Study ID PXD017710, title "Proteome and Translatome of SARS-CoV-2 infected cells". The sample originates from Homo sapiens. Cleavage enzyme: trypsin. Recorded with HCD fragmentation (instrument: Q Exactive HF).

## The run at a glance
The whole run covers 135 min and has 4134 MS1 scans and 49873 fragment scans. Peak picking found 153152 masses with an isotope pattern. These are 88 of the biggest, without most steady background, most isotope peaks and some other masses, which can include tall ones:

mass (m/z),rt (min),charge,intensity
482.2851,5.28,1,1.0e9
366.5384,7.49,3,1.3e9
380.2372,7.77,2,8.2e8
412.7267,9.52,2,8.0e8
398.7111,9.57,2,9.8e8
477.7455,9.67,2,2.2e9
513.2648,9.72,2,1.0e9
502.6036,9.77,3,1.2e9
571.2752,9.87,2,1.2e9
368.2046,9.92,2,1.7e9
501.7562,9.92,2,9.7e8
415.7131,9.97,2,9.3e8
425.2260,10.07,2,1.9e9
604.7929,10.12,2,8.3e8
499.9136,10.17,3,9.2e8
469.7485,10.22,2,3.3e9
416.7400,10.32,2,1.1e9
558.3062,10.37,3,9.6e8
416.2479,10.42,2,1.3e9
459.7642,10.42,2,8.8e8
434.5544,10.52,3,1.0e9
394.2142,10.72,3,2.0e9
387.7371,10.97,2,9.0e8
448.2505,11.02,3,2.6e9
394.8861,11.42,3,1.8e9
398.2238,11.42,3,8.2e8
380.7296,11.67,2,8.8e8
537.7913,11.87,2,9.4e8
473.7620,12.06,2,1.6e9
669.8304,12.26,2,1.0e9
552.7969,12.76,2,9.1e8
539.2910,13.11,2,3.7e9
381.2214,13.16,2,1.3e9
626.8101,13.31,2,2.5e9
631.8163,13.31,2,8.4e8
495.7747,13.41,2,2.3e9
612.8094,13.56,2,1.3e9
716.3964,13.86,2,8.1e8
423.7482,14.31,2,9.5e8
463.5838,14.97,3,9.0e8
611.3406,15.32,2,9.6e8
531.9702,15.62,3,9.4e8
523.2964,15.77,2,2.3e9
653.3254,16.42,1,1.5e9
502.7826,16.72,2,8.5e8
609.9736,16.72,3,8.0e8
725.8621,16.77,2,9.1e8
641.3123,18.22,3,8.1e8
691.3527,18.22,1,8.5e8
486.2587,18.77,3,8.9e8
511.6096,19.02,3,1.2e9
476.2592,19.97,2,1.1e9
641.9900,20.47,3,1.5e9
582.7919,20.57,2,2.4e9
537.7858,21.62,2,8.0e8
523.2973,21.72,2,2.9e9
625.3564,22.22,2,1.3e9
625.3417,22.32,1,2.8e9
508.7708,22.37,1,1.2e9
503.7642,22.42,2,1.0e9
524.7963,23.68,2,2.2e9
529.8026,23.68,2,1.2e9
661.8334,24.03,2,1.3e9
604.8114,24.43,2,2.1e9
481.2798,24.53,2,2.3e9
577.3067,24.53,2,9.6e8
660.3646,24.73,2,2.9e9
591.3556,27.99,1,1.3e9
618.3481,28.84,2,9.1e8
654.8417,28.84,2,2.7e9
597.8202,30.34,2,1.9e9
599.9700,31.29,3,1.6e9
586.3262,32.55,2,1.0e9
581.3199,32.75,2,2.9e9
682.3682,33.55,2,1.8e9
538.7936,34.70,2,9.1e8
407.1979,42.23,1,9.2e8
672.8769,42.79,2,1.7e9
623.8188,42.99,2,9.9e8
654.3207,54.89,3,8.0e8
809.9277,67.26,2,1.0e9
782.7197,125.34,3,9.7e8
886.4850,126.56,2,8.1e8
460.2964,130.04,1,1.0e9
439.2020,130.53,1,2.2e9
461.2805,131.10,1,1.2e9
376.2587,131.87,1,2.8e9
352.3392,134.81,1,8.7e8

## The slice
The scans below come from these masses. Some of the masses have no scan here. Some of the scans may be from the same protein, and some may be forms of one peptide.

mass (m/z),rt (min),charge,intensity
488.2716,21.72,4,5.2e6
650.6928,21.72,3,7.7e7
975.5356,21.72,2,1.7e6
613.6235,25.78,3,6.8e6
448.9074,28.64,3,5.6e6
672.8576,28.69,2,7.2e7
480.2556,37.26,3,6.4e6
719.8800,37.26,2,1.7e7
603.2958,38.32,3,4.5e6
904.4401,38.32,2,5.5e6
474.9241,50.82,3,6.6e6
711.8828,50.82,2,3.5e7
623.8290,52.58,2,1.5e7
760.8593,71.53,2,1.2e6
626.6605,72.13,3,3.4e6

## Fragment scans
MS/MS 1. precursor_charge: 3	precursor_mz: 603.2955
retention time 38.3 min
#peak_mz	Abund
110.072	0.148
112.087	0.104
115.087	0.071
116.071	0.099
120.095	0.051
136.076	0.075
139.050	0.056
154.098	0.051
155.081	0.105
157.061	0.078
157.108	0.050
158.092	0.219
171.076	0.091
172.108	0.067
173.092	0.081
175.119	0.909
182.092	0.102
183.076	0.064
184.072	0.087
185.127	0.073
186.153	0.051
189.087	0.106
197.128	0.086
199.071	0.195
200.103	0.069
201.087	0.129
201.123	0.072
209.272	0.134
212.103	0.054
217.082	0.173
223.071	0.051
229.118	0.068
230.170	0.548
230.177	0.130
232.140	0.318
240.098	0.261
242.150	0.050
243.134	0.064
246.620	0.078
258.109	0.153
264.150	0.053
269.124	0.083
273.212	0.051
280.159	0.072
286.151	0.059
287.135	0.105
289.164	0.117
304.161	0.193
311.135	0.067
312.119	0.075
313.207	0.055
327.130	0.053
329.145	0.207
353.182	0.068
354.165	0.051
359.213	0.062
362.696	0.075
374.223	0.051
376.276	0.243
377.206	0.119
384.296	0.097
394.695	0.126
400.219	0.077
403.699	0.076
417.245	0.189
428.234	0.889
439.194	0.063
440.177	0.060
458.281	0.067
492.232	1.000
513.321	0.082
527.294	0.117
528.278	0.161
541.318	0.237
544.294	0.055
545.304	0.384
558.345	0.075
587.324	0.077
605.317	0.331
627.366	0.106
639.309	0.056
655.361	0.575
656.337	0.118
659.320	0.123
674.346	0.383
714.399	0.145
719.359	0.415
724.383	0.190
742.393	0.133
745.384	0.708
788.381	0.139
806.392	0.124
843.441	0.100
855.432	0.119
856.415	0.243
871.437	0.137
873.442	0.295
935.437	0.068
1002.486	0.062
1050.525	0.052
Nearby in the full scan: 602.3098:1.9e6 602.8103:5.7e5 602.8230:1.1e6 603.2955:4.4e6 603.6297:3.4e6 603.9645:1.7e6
Peak assignments: 175.12 is y1; 304.16 is y2; 417.25 is y3; 545.30 is y4; 674.35 is y5; 745.38 is y6; 873.44 is y7; 1002.49 is y8; 377.21 is b1; 492.23 is b2; 605.32 is b3; 719.36 is b4; 806.39 is b5; 935.44 is b6; 157.11 is y1-H2O; 158.09 is y1-NH3; 286.15 is y2-H2O; 287.14 is y2-NH3; 400.22 is y3-NH3; 527.29 is y4-H2O; 528.28 is y4-NH3; 264.15 is y4-H2O 2+; 656.34 is y5-H2O; 855.43 is y7-H2O; 856.42 is y7-NH3; 428.23 is b2-CH4SO; 541.32 is b3-CH4SO; 655.36 is b4-CH4SO; 742.39 is b5-CH4SO; 788.38 is b5-H2O; 871.44 is b6-CH4SO; 172.11 is internal-QA-CO; 173.09 is internal-AE-CO; 183.08 is internal-AE-H2O; 189.09 is internal-SE-CO; 199.07 is internal-SE-H2O; 200.10 is internal-QA; 201.09 is internal-AE; 201.12 is internal-DL-CO; 217.08 is internal-SE; 229.12 is internal-DL; 240.10 is internal-EQ-H2O; 242.15 is internal-QL; 243.13 is internal-LE; 258.11 is internal-EQ; 311.14 is internal-EQA-H2O; 329.15 is internal-EQA; 112.09 is R-NH3 immonium; 230.17 is whole tag
First choice: (+229.16)-M(+15.99)DLNSEQAEQLER
Assignment confidence: 0.99
From: Protein FAM98B (FAM98B, Q52LJ0)

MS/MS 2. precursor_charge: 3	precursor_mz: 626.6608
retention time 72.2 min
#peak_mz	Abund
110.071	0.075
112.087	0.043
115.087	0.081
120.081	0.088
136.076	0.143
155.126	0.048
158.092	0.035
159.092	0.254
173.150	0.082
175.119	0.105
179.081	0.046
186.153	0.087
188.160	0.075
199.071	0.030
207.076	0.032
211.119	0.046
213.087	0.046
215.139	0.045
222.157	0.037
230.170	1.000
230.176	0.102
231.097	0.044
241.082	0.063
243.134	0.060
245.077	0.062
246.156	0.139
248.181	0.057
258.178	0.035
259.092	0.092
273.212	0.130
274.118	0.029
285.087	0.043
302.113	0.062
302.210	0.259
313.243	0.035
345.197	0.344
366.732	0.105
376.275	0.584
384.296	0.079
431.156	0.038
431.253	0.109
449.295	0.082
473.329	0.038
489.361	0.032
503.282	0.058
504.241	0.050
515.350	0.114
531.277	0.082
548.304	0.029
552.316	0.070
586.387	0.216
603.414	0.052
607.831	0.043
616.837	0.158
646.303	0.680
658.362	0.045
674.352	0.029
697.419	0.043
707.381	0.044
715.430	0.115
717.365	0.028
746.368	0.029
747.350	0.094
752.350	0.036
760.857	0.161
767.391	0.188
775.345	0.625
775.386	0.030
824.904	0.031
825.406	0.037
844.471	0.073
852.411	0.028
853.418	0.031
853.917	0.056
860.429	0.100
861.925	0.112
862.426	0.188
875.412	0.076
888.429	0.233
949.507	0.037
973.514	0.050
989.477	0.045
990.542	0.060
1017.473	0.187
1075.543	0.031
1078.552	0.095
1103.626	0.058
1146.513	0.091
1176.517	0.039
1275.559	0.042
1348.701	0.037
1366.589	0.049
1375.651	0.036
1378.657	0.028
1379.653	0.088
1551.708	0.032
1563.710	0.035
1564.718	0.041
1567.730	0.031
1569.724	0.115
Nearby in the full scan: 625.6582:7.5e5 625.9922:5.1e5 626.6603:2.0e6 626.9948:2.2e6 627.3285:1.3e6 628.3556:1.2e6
Peak assignments: 376.28 is y1; 603.41 is y3; 302.21 is y3 2+; 366.73 is y4 2+; 431.25 is y5 2+; 990.54 is y6; 1103.63 is y7; 552.32 is y7 2+; 616.84 is y8 2+; 674.35 is y9 2+; 767.39 is y10 2+; 345.20 is b1; 531.28 is b2; 646.30 is b3; 775.35 is b4; 888.43 is b5; 1017.47 is b6; 1146.51 is b7; 1275.56 is b8; 515.35 is y2-NH3; 258.18 is y2-NH3 2+; 586.39 is y3-NH3; 715.43 is y4-NH3; 844.47 is y5-NH3; 973.51 is y6-NH3; 607.83 is y8-H2O 2+; 503.28 is a2; 747.35 is a4; 860.43 is a5; 989.48 is a6; 215.14 is internal-EL-CO; 231.10 is internal-EE-CO; 241.08 is internal-EE-H2O; 243.13 is internal-EL; 245.08 is internal-DE; 259.09 is internal-EE; 274.12 is internal-WD-CO; 302.11 is internal-WD; 431.16 is internal-WDE; 112.09 is R-NH3 immonium; 159.09 is W immonium; 230.17 is whole tag
First choice: (+229.16)-DWDELEEEARK(+229.16)
Assignment confidence: 0.99
From: FACT complex subunit SPT16 (SUPT16H, Q9Y5B9)

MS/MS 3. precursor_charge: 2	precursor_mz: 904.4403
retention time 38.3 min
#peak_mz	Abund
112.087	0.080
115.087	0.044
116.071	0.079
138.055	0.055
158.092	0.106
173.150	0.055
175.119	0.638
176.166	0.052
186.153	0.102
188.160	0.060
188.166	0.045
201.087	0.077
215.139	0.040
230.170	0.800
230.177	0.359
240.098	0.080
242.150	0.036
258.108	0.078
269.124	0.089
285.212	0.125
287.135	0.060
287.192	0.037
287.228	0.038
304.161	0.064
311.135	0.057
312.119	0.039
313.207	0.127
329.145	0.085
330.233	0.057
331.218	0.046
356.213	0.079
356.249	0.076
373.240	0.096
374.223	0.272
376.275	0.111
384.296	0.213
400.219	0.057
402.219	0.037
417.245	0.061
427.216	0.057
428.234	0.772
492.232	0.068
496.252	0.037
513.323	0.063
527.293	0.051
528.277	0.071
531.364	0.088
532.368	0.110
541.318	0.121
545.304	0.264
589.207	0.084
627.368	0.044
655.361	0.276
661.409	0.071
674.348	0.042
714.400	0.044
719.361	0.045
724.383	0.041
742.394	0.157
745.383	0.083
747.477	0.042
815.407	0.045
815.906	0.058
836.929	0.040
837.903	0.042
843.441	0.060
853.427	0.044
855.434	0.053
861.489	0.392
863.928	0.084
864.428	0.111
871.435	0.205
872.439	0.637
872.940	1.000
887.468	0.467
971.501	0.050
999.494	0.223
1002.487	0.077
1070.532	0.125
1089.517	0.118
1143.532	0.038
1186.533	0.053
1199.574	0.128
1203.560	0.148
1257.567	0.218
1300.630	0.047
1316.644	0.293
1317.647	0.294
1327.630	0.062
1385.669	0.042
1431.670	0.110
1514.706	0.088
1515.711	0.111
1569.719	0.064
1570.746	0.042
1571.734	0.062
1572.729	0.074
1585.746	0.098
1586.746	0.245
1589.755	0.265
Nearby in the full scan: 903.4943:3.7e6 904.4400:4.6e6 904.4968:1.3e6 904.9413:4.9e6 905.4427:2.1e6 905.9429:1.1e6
The same neutral mass as scan 1, in a different charge state and at about the same time. Shared peaks include that scan's b4, y1, y2, y3, y4, y5, y6 and y8.
Peak assignments: 175.12 is y1; 304.16 is y2; 417.25 is y3; 545.30 is y4; 674.35 is y5; 745.38 is y6; 1002.49 is y8; 1089.52 is y9; 1203.56 is y10; 1316.64 is y11; 1431.67 is y12; 492.23 is b2; 719.36 is b4; 158.09 is y1-NH3; 287.14 is y2-NH3; 400.22 is y3-NH3; 527.29 is y4-H2O; 528.28 is y4-NH3; 855.43 is y7-H2O; 1186.53 is y10-NH3; 428.23 is b2-CH4SO; 541.32 is b3-CH4SO; 655.36 is b4-CH4SO; 742.39 is b5-CH4SO; 871.44 is b6-CH4SO; 999.49 is b7-CH4SO; 1070.53 is b8-CH4SO; 1199.57 is b9-CH4SO; 1327.63 is b10-CH4SO; 872.44 is prec-CH4SO 2+; 112.09 is R-NH3 immonium; 230.17 is whole tag; 872.94 is prec-CH4SO 2+ 13C; 1317.65 is y11 13C
First choice: (+229.16)-M(+15.99)DLNSEQAEQLER
Assignment confidence: 0.99
From: Protein FAM98B (FAM98B, Q52LJ0)

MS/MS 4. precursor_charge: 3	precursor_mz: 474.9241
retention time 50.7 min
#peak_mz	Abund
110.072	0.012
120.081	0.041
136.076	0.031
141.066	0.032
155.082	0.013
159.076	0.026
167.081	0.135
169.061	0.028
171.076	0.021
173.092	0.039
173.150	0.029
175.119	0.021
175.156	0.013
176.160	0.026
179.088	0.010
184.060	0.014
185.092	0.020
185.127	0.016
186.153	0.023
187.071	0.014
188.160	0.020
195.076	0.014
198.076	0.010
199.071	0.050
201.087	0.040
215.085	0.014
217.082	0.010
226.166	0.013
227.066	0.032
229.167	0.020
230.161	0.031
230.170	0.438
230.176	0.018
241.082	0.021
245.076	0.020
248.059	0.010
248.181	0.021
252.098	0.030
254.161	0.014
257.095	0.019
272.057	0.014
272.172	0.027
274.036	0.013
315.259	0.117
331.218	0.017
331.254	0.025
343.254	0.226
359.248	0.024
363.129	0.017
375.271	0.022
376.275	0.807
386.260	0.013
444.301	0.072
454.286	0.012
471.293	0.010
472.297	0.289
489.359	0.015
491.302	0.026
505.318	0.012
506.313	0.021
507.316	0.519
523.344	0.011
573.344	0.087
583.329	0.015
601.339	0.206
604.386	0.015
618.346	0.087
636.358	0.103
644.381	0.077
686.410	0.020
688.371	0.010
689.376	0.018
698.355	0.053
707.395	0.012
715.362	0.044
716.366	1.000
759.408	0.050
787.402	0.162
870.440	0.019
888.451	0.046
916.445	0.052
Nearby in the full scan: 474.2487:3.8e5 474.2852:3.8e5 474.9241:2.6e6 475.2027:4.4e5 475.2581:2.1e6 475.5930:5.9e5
Peak assignments: 376.28 is y1; 507.32 is y2; 254.16 is y2 2+; 636.36 is y3; 707.40 is y4; 343.25 is b1; 472.30 is b2; 601.34 is b3; 716.37 is b4; 787.40 is b5; 916.45 is b6; 359.25 is y1-NH3; 618.35 is y3-H2O; 454.29 is b2-H2O; 583.33 is b3-H2O; 698.36 is b4-H2O; 315.26 is a1; 444.30 is a2; 573.34 is a3; 688.37 is a4; 759.41 is a5; 888.45 is a6; 159.08 is internal-DA-CO; 173.09 is internal-AE-CO; 187.07 is internal-DA; 201.09 is internal-AE; 217.08 is internal-ED-CO; 227.07 is internal-ED-H2O; 245.08 is internal-ED; 230.17 is whole tag
First choice: (+229.16)-LEEDAEMK(+229.16)
Assignment confidence: 0.99
From: Lupus La protein (SSB, P05455)

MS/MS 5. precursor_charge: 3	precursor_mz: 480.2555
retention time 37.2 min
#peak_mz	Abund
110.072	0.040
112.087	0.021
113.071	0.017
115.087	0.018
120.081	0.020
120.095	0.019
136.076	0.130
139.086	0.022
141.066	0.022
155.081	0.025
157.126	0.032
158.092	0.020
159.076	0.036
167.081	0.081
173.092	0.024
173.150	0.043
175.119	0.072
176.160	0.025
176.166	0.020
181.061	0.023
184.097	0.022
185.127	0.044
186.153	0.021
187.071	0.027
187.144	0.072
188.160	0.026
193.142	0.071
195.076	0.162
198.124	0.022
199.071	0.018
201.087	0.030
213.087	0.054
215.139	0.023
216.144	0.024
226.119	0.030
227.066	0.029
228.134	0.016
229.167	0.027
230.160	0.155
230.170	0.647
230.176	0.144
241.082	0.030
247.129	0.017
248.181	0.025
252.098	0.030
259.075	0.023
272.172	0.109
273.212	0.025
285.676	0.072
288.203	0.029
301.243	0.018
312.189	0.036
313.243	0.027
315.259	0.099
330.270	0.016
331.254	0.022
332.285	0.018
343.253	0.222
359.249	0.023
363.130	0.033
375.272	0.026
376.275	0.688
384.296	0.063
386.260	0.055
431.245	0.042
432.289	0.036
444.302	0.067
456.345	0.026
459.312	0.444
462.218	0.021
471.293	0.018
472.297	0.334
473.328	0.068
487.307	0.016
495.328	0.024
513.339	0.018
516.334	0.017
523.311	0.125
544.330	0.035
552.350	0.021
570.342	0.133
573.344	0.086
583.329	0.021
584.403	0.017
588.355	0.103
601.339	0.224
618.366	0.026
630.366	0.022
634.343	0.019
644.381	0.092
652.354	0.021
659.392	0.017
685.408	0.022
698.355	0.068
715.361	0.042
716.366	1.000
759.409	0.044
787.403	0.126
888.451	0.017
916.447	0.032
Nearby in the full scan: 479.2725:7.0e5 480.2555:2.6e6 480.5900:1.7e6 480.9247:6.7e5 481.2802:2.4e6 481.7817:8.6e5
Relative to scan 4, this peptide measures about 15.99 Da heavier. Shared peaks include that scan's b1, b2, b3, b4, b5, b6 and y1. Moved by the same mass: scan 4's y2 to 523.31, y3 to 652.35.
Peak assignments: 376.28 is y1; 523.31 is y2; 652.35 is y3; 343.25 is b1; 472.30 is b2; 601.34 is b3; 716.37 is b4; 787.40 is b5; 916.45 is b6; 359.25 is y1-NH3; 459.31 is y2-CH4SO; 588.36 is y3-CH4SO; 634.34 is y3-H2O; 659.39 is y4-CH4SO; 583.33 is b3-H2O; 698.36 is b4-H2O; 315.26 is a1; 444.30 is a2; 573.34 is a3; 759.41 is a5; 888.45 is a6; 159.08 is internal-DA-CO; 173.09 is internal-AE-CO; 187.07 is internal-DA; 201.09 is internal-AE; 230.17 is whole tag
First choice: (+229.16)-LEEDAEM(+15.99)K(+229.16)
Assignment confidence: 0.99
From: Lupus La protein (SSB, P05455)

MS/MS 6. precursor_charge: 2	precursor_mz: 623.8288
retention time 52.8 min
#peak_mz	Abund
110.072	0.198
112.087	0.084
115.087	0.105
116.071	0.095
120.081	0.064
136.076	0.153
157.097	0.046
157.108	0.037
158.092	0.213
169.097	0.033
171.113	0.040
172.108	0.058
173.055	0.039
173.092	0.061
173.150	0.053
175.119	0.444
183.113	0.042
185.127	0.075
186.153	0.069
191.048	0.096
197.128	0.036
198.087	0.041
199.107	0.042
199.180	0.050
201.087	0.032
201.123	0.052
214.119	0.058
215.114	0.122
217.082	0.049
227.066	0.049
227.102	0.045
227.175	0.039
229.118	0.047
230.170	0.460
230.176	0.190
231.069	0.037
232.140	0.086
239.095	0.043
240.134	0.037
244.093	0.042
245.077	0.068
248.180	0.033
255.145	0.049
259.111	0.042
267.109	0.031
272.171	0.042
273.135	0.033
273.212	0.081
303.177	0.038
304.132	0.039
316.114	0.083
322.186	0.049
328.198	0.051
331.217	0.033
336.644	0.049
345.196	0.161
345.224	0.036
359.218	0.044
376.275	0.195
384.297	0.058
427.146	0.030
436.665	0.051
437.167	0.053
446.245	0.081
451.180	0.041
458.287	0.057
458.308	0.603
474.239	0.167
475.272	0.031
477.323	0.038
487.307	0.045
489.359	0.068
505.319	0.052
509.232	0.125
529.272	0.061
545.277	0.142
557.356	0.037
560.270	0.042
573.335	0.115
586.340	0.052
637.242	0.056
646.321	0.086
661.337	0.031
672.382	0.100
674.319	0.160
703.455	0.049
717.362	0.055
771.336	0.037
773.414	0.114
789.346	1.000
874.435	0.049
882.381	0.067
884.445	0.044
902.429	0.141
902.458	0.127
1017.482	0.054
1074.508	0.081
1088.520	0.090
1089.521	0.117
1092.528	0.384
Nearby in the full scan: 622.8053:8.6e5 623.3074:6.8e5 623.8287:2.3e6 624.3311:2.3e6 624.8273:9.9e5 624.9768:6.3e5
Peak assignments: 175.12 is y1; 232.14 is y2; 345.22 is y3; 458.31 is y4; 573.34 is y5; 773.41 is y7; 902.46 is y8; 345.20 is b1; 474.24 is b2; 545.28 is b3; 674.32 is b4; 789.35 is b5; 902.43 is b6; 157.11 is y1-H2O; 158.09 is y1-NH3; 215.11 is y2-NH3; 328.20 is y3-NH3; 884.45 is y8-H2O; 771.34 is b5-H2O; 446.25 is a2; 646.32 is a4; 874.44 is a6; 171.11 is internal-LG; 173.09 is internal-EA-CO; 199.18 is internal-LL-CO; 201.09 is internal-EA; 201.12 is internal-DL-CO; 217.08 is internal-ED-CO; 227.07 is internal-ED-H2O; 227.18 is internal-LL; 229.12 is internal-DL; 245.08 is internal-ED; 316.11 is internal-AED; 112.09 is R-NH3 immonium; 230.17 is whole tag
First choice: (+229.16)-DEAEDLLGR
Assignment confidence: 0.99
From: FACT complex subunit SPT16 (SUPT16H, Q9Y5B9)

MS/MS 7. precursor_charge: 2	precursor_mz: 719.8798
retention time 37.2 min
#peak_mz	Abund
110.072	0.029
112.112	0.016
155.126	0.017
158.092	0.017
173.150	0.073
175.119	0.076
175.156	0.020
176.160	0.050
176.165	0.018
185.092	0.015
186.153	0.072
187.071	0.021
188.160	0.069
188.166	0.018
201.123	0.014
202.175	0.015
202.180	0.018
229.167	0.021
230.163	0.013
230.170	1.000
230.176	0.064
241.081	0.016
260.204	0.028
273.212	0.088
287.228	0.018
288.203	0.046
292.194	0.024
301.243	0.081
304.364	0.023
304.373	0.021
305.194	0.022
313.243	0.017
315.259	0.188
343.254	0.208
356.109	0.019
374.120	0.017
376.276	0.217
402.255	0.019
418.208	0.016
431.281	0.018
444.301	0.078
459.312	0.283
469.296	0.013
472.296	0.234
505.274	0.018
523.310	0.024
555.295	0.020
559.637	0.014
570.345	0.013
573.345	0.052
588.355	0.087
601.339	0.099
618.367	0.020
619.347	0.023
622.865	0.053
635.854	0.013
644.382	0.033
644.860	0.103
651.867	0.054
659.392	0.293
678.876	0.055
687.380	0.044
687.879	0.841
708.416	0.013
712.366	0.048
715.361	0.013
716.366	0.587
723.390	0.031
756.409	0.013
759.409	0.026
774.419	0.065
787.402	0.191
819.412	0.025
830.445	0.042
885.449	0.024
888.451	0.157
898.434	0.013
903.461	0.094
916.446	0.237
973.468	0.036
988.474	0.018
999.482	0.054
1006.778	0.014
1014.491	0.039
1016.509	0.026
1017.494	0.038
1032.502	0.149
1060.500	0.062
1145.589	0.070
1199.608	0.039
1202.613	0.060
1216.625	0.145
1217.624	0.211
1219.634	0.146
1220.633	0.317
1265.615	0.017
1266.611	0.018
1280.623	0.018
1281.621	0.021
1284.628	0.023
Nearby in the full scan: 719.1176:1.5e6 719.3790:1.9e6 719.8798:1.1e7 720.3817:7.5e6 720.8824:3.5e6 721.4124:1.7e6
The same neutral mass as scan 5, at another charge and at about the same time. The peaks in common include that scan's b1, b2, b3, b4, b5, b6, y1 and y2.
Peak assignments: 376.28 is y1; 523.31 is y2; 723.39 is y4; 343.25 is b1; 472.30 is b2; 601.34 is b3; 716.37 is b4; 787.40 is b5; 916.45 is b6; 459.31 is y2-CH4SO; 588.36 is y3-CH4SO; 659.39 is y4-CH4SO; 774.42 is y5-CH4SO; 903.46 is y6-CH4SO; 1032.50 is y7-CH4SO; 898.43 is b6-H2O; 999.48 is b7-CH4SO; 315.26 is a1; 444.30 is a2; 573.35 is a3; 759.41 is a5; 888.45 is a6; 687.88 is prec-CH4SO 2+; 356.11 is internal-EED-H2O; 374.12 is internal-EED; 230.17 is whole tag
First choice: (+229.16)-LEEDAEM(+15.99)K(+229.16)
Assignment confidence: 0.99
From: Lupus La protein (SSB, P05455)

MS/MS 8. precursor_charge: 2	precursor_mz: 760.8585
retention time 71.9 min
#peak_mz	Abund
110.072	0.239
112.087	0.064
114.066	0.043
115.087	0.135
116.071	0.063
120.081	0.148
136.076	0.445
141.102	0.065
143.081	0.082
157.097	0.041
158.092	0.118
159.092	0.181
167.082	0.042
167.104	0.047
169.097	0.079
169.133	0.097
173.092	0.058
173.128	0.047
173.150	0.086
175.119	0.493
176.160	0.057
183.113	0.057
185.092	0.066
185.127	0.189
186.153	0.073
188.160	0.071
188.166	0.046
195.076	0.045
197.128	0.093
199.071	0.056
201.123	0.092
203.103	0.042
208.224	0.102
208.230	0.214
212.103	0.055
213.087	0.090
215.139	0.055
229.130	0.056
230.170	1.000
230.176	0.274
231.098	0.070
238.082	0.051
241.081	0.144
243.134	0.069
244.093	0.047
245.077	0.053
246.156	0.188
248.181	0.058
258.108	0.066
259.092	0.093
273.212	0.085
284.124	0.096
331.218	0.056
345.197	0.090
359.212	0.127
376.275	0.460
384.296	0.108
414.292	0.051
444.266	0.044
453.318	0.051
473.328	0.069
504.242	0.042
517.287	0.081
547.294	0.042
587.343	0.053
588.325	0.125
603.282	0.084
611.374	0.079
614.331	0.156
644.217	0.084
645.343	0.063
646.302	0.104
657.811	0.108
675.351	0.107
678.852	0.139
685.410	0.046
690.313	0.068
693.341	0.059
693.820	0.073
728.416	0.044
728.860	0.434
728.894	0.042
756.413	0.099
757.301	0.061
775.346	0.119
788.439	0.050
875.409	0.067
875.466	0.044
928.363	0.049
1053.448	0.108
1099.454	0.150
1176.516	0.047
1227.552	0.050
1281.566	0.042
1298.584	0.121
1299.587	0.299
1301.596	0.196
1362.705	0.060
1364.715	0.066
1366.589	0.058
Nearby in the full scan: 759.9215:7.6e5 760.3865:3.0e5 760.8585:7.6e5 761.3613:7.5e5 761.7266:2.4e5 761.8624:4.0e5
Compared with scan 2, this peptide measures about 357.26 Da lighter. Shared peaks include scan 2's b1, b3 and b4. Moved by the same mass: scan 2's y3 to 246.16 (y2 here).
Peak assignments: 175.12 is y1; 246.16 is y2; 504.24 is y4; 875.41 is y7; 1176.52 is y9; 345.20 is b1; 646.30 is b3; 775.35 is b4; 158.09 is y1-NH3; 229.13 is y2-NH3; 112.09 is R-NH3 immonium; 159.09 is W immonium; 230.17 is whole tag
First choice: (+229.16)-DWDELEEEAR
Assignment confidence: 0.90
From: FACT complex subunit SPT16 (SUPT16H, Q9Y5B9)

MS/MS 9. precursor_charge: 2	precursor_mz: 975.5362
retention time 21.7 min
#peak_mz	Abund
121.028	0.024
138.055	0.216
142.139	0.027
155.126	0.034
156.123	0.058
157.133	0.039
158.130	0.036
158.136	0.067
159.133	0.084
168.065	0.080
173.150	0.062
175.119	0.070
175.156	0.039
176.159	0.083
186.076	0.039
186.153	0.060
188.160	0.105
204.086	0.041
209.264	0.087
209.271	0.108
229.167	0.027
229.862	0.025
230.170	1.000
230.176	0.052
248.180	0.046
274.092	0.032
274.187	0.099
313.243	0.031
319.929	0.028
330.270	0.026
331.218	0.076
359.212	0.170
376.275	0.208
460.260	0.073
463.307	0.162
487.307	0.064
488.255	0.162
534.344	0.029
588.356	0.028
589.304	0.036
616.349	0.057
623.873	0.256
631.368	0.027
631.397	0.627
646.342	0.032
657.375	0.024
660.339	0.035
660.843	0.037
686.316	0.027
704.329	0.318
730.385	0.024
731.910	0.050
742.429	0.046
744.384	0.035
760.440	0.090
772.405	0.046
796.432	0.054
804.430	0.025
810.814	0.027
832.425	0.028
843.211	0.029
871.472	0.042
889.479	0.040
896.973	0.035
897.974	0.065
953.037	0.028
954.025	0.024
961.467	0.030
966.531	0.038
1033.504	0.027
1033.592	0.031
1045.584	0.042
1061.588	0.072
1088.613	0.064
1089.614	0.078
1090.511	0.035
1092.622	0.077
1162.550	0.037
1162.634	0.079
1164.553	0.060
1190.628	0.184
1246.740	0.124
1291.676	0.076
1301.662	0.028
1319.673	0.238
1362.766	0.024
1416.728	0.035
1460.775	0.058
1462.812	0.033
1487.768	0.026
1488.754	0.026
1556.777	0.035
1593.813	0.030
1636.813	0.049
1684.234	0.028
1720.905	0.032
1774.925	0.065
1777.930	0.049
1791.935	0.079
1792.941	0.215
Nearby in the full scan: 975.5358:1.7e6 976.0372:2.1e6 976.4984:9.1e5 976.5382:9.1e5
Peak assignments: 376.28 is y1; 463.31 is y2; 534.34 is y3; 631.40 is y4; 760.44 is y5; 889.48 is y6; 1246.74 is y7; 623.87 is y7 2+; 1462.81 is y9; 731.91 is y9 2+; 796.43 is y10 2+; 359.21 is b1; 488.26 is b2; 589.30 is b3; 704.33 is b4; 1061.59 is b5; 1190.63 is b6; 1319.67 is b7; 660.34 is b7 2+; 1416.73 is b8; 1487.77 is b9; 744.38 is b9 2+; 742.43 is y5-H2O; 871.47 is y6-H2O; 686.32 is b4-H2O; 1301.66 is b7-H2O; 1556.78 is b10-H2O; 331.22 is a1; 460.26 is a2; 1033.59 is a5; 1162.63 is a6; 1291.68 is a7; 966.53 is prec-H2O 2+; 487.31 is internal-K(+229.16)E; 616.35 is internal-K(+229.16)EE; 230.17 is whole tag; 660.84 is b7 2+ 13C
First choice: (+229.16)-EETDK(+229.16)EEPASK(+229.16)
Assignment confidence: 0.99
From: Lupus La protein (SSB, P05455)

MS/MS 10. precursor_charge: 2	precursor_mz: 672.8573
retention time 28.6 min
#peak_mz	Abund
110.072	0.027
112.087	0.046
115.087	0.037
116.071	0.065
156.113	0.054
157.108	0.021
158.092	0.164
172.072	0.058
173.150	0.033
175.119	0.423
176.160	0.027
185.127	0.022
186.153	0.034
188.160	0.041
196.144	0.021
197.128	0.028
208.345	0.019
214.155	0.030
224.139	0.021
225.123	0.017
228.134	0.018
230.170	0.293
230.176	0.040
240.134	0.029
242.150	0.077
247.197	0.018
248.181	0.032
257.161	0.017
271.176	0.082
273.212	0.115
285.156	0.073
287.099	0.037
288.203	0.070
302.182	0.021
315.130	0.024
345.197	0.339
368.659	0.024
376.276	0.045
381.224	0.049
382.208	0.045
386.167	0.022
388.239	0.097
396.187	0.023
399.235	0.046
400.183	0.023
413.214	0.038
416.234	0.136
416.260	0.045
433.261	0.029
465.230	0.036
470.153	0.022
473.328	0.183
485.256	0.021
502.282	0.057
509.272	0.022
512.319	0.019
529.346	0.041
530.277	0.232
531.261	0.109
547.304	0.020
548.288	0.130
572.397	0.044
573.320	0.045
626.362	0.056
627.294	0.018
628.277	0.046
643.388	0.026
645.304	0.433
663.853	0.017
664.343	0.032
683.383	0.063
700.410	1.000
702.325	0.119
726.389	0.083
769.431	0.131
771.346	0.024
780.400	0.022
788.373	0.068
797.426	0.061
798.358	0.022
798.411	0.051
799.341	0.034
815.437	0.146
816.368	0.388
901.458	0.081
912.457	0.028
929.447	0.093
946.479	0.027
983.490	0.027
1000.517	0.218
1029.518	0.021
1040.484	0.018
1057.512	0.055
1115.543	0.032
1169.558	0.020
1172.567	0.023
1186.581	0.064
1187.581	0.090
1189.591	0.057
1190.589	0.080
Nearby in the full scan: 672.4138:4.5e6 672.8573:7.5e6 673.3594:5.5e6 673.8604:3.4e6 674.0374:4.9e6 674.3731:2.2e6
Peak assignments: 175.12 is y1; 288.20 is y2; 416.26 is y3; 529.35 is y4; 643.39 is y5; 700.41 is y6; 815.44 is y7; 1000.52 is y9; 345.20 is b1; 416.23 is b2; 530.28 is b3; 645.30 is b4; 702.33 is b5; 816.37 is b6; 929.45 is b7; 1057.51 is b8; 157.11 is y1-H2O; 158.09 is y1-NH3; 271.18 is y2-NH3; 399.24 is y3-NH3; 512.32 is y4-NH3; 626.36 is y5-NH3; 683.38 is y6-NH3; 798.41 is y7-NH3; 912.46 is y8-NH3; 983.49 is y9-NH3; 627.29 is b4-H2O; 628.28 is b4-NH3; 798.36 is b6-H2O; 799.34 is b6-NH3; 1040.48 is b8-NH3; 388.24 is a2; 502.28 is a3; 788.37 is a6; 901.46 is a7; 1029.52 is a8; 663.85 is prec-H2O 2+; 664.34 is prec-NH3 2+; 172.07 is internal-GN; 214.16 is internal-LQ-CO; 228.13 is internal-NL; 242.15 is internal-LQ; 285.16 is internal-GNL; 287.10 is internal-NN(+0.98)G; 400.18 is internal-N(+0.98)GNL; 413.21 is internal-GNLQ; 112.09 is R-NH3 immonium; 230.17 is whole tag
First choice: (+229.16)-DANN(+0.98)GNLQLR
Assignment confidence: 0.99
From: Lupus La protein (SSB, P05455)

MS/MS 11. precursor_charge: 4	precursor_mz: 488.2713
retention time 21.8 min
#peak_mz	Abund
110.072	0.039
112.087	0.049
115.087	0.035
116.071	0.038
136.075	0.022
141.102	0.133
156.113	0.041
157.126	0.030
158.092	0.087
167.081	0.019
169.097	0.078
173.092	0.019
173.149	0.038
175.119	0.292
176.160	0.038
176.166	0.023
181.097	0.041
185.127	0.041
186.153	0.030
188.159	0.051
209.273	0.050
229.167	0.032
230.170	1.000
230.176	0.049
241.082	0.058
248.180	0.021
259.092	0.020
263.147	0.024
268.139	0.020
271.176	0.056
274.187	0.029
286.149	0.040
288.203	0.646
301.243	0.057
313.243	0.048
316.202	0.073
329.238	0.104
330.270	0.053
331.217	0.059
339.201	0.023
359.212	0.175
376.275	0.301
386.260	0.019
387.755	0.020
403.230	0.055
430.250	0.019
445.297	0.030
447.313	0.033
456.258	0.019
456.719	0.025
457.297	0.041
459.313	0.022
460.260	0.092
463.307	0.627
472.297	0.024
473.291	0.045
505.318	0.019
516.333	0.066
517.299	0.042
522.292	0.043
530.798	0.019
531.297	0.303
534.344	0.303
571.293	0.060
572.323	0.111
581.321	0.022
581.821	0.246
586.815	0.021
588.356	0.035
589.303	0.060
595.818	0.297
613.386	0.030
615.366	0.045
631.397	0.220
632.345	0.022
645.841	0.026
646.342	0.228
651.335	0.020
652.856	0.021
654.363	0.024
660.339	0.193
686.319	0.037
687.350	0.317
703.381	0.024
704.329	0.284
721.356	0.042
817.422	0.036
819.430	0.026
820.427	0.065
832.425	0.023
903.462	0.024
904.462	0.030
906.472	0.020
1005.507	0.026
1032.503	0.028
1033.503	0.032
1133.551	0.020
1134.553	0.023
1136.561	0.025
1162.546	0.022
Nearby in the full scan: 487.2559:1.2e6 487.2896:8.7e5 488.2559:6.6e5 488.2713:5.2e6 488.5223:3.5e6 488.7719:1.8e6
The same neutral mass as scan 9, in a different charge state and at about the same time. Shared peaks include that scan's b1, b3, b4, b7 2+, y1, y2, y3 and y4.
Peak assignments: 376.28 is y1; 463.31 is y2; 534.34 is y3; 631.40 is y4; 316.20 is y4 2+; 359.21 is b1; 589.30 is b3; 704.33 is b4; 531.30 is b5 2+; 595.82 is b6 2+; 660.34 is b7 2+; 445.30 is y2-H2O; 516.33 is y3-H2O; 613.39 is y4-H2O; 615.37 is y7-NH3 2+; 571.29 is b3-H2O; 686.32 is b4-H2O; 522.29 is b5-H2O 2+; 586.82 is b6-H2O 2+; 651.34 is b7-H2O 2+; 331.22 is a1; 460.26 is a2; 703.38 is internal-ETDK(+229.16); 230.17 is whole tag
First choice: (+229.16)-EETDK(+229.16)EEPASK(+229.16)
Assignment confidence: 0.99
From: Lupus La protein (SSB, P05455)

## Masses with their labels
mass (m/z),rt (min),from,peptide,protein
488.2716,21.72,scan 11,(+229.16)-EETDK(+229.16)EEPASK(+229.16),SSB
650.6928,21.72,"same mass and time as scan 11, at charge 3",(+229.16)-EETDK(+229.16)EEPASK(+229.16),SSB
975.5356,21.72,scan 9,(+229.16)-EETDK(+229.16)EEPASK(+229.16),SSB
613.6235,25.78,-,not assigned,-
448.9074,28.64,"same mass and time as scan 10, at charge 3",(+229.16)-DANN(+0.98)GNLQLR,SSB
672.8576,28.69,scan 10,(+229.16)-DANN(+0.98)GNLQLR,SSB
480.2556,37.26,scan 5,(+229.16)-LEEDAEM(+15.99)K(+229.16),SSB
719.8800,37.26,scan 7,(+229.16)-LEEDAEM(+15.99)K(+229.16),SSB
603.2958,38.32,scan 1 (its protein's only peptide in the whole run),(+229.16)-M(+15.99)DLNSEQAEQLER,FAM98B (rests on one peptide)
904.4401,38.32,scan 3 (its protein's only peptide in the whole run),(+229.16)-M(+15.99)DLNSEQAEQLER,FAM98B (rests on one peptide)
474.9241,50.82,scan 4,(+229.16)-LEEDAEMK(+229.16),SSB
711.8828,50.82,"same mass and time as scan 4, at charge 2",(+229.16)-LEEDAEMK(+229.16),SSB
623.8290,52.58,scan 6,(+229.16)-DEAEDLLGR,SUPT16H
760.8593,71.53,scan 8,(+229.16)-DWDELEEEAR,SUPT16H
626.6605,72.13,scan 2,(+229.16)-DWDELEEEARK(+229.16),SUPT16H

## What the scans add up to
- Scans 2, 6 and 8: 3 peptides of FACT complex subunit SPT16 (SUPT16H, Q9Y5B9). These scans cover residues 445-453 and 989-999 of its 1047 residues.
- Scans 4, 5, 7, 9, 10 and 11: 3 peptides of Lupus La protein (SSB, P05455). These scans cover residues 217-224, 288-297 and 387-397 of its 408 residues.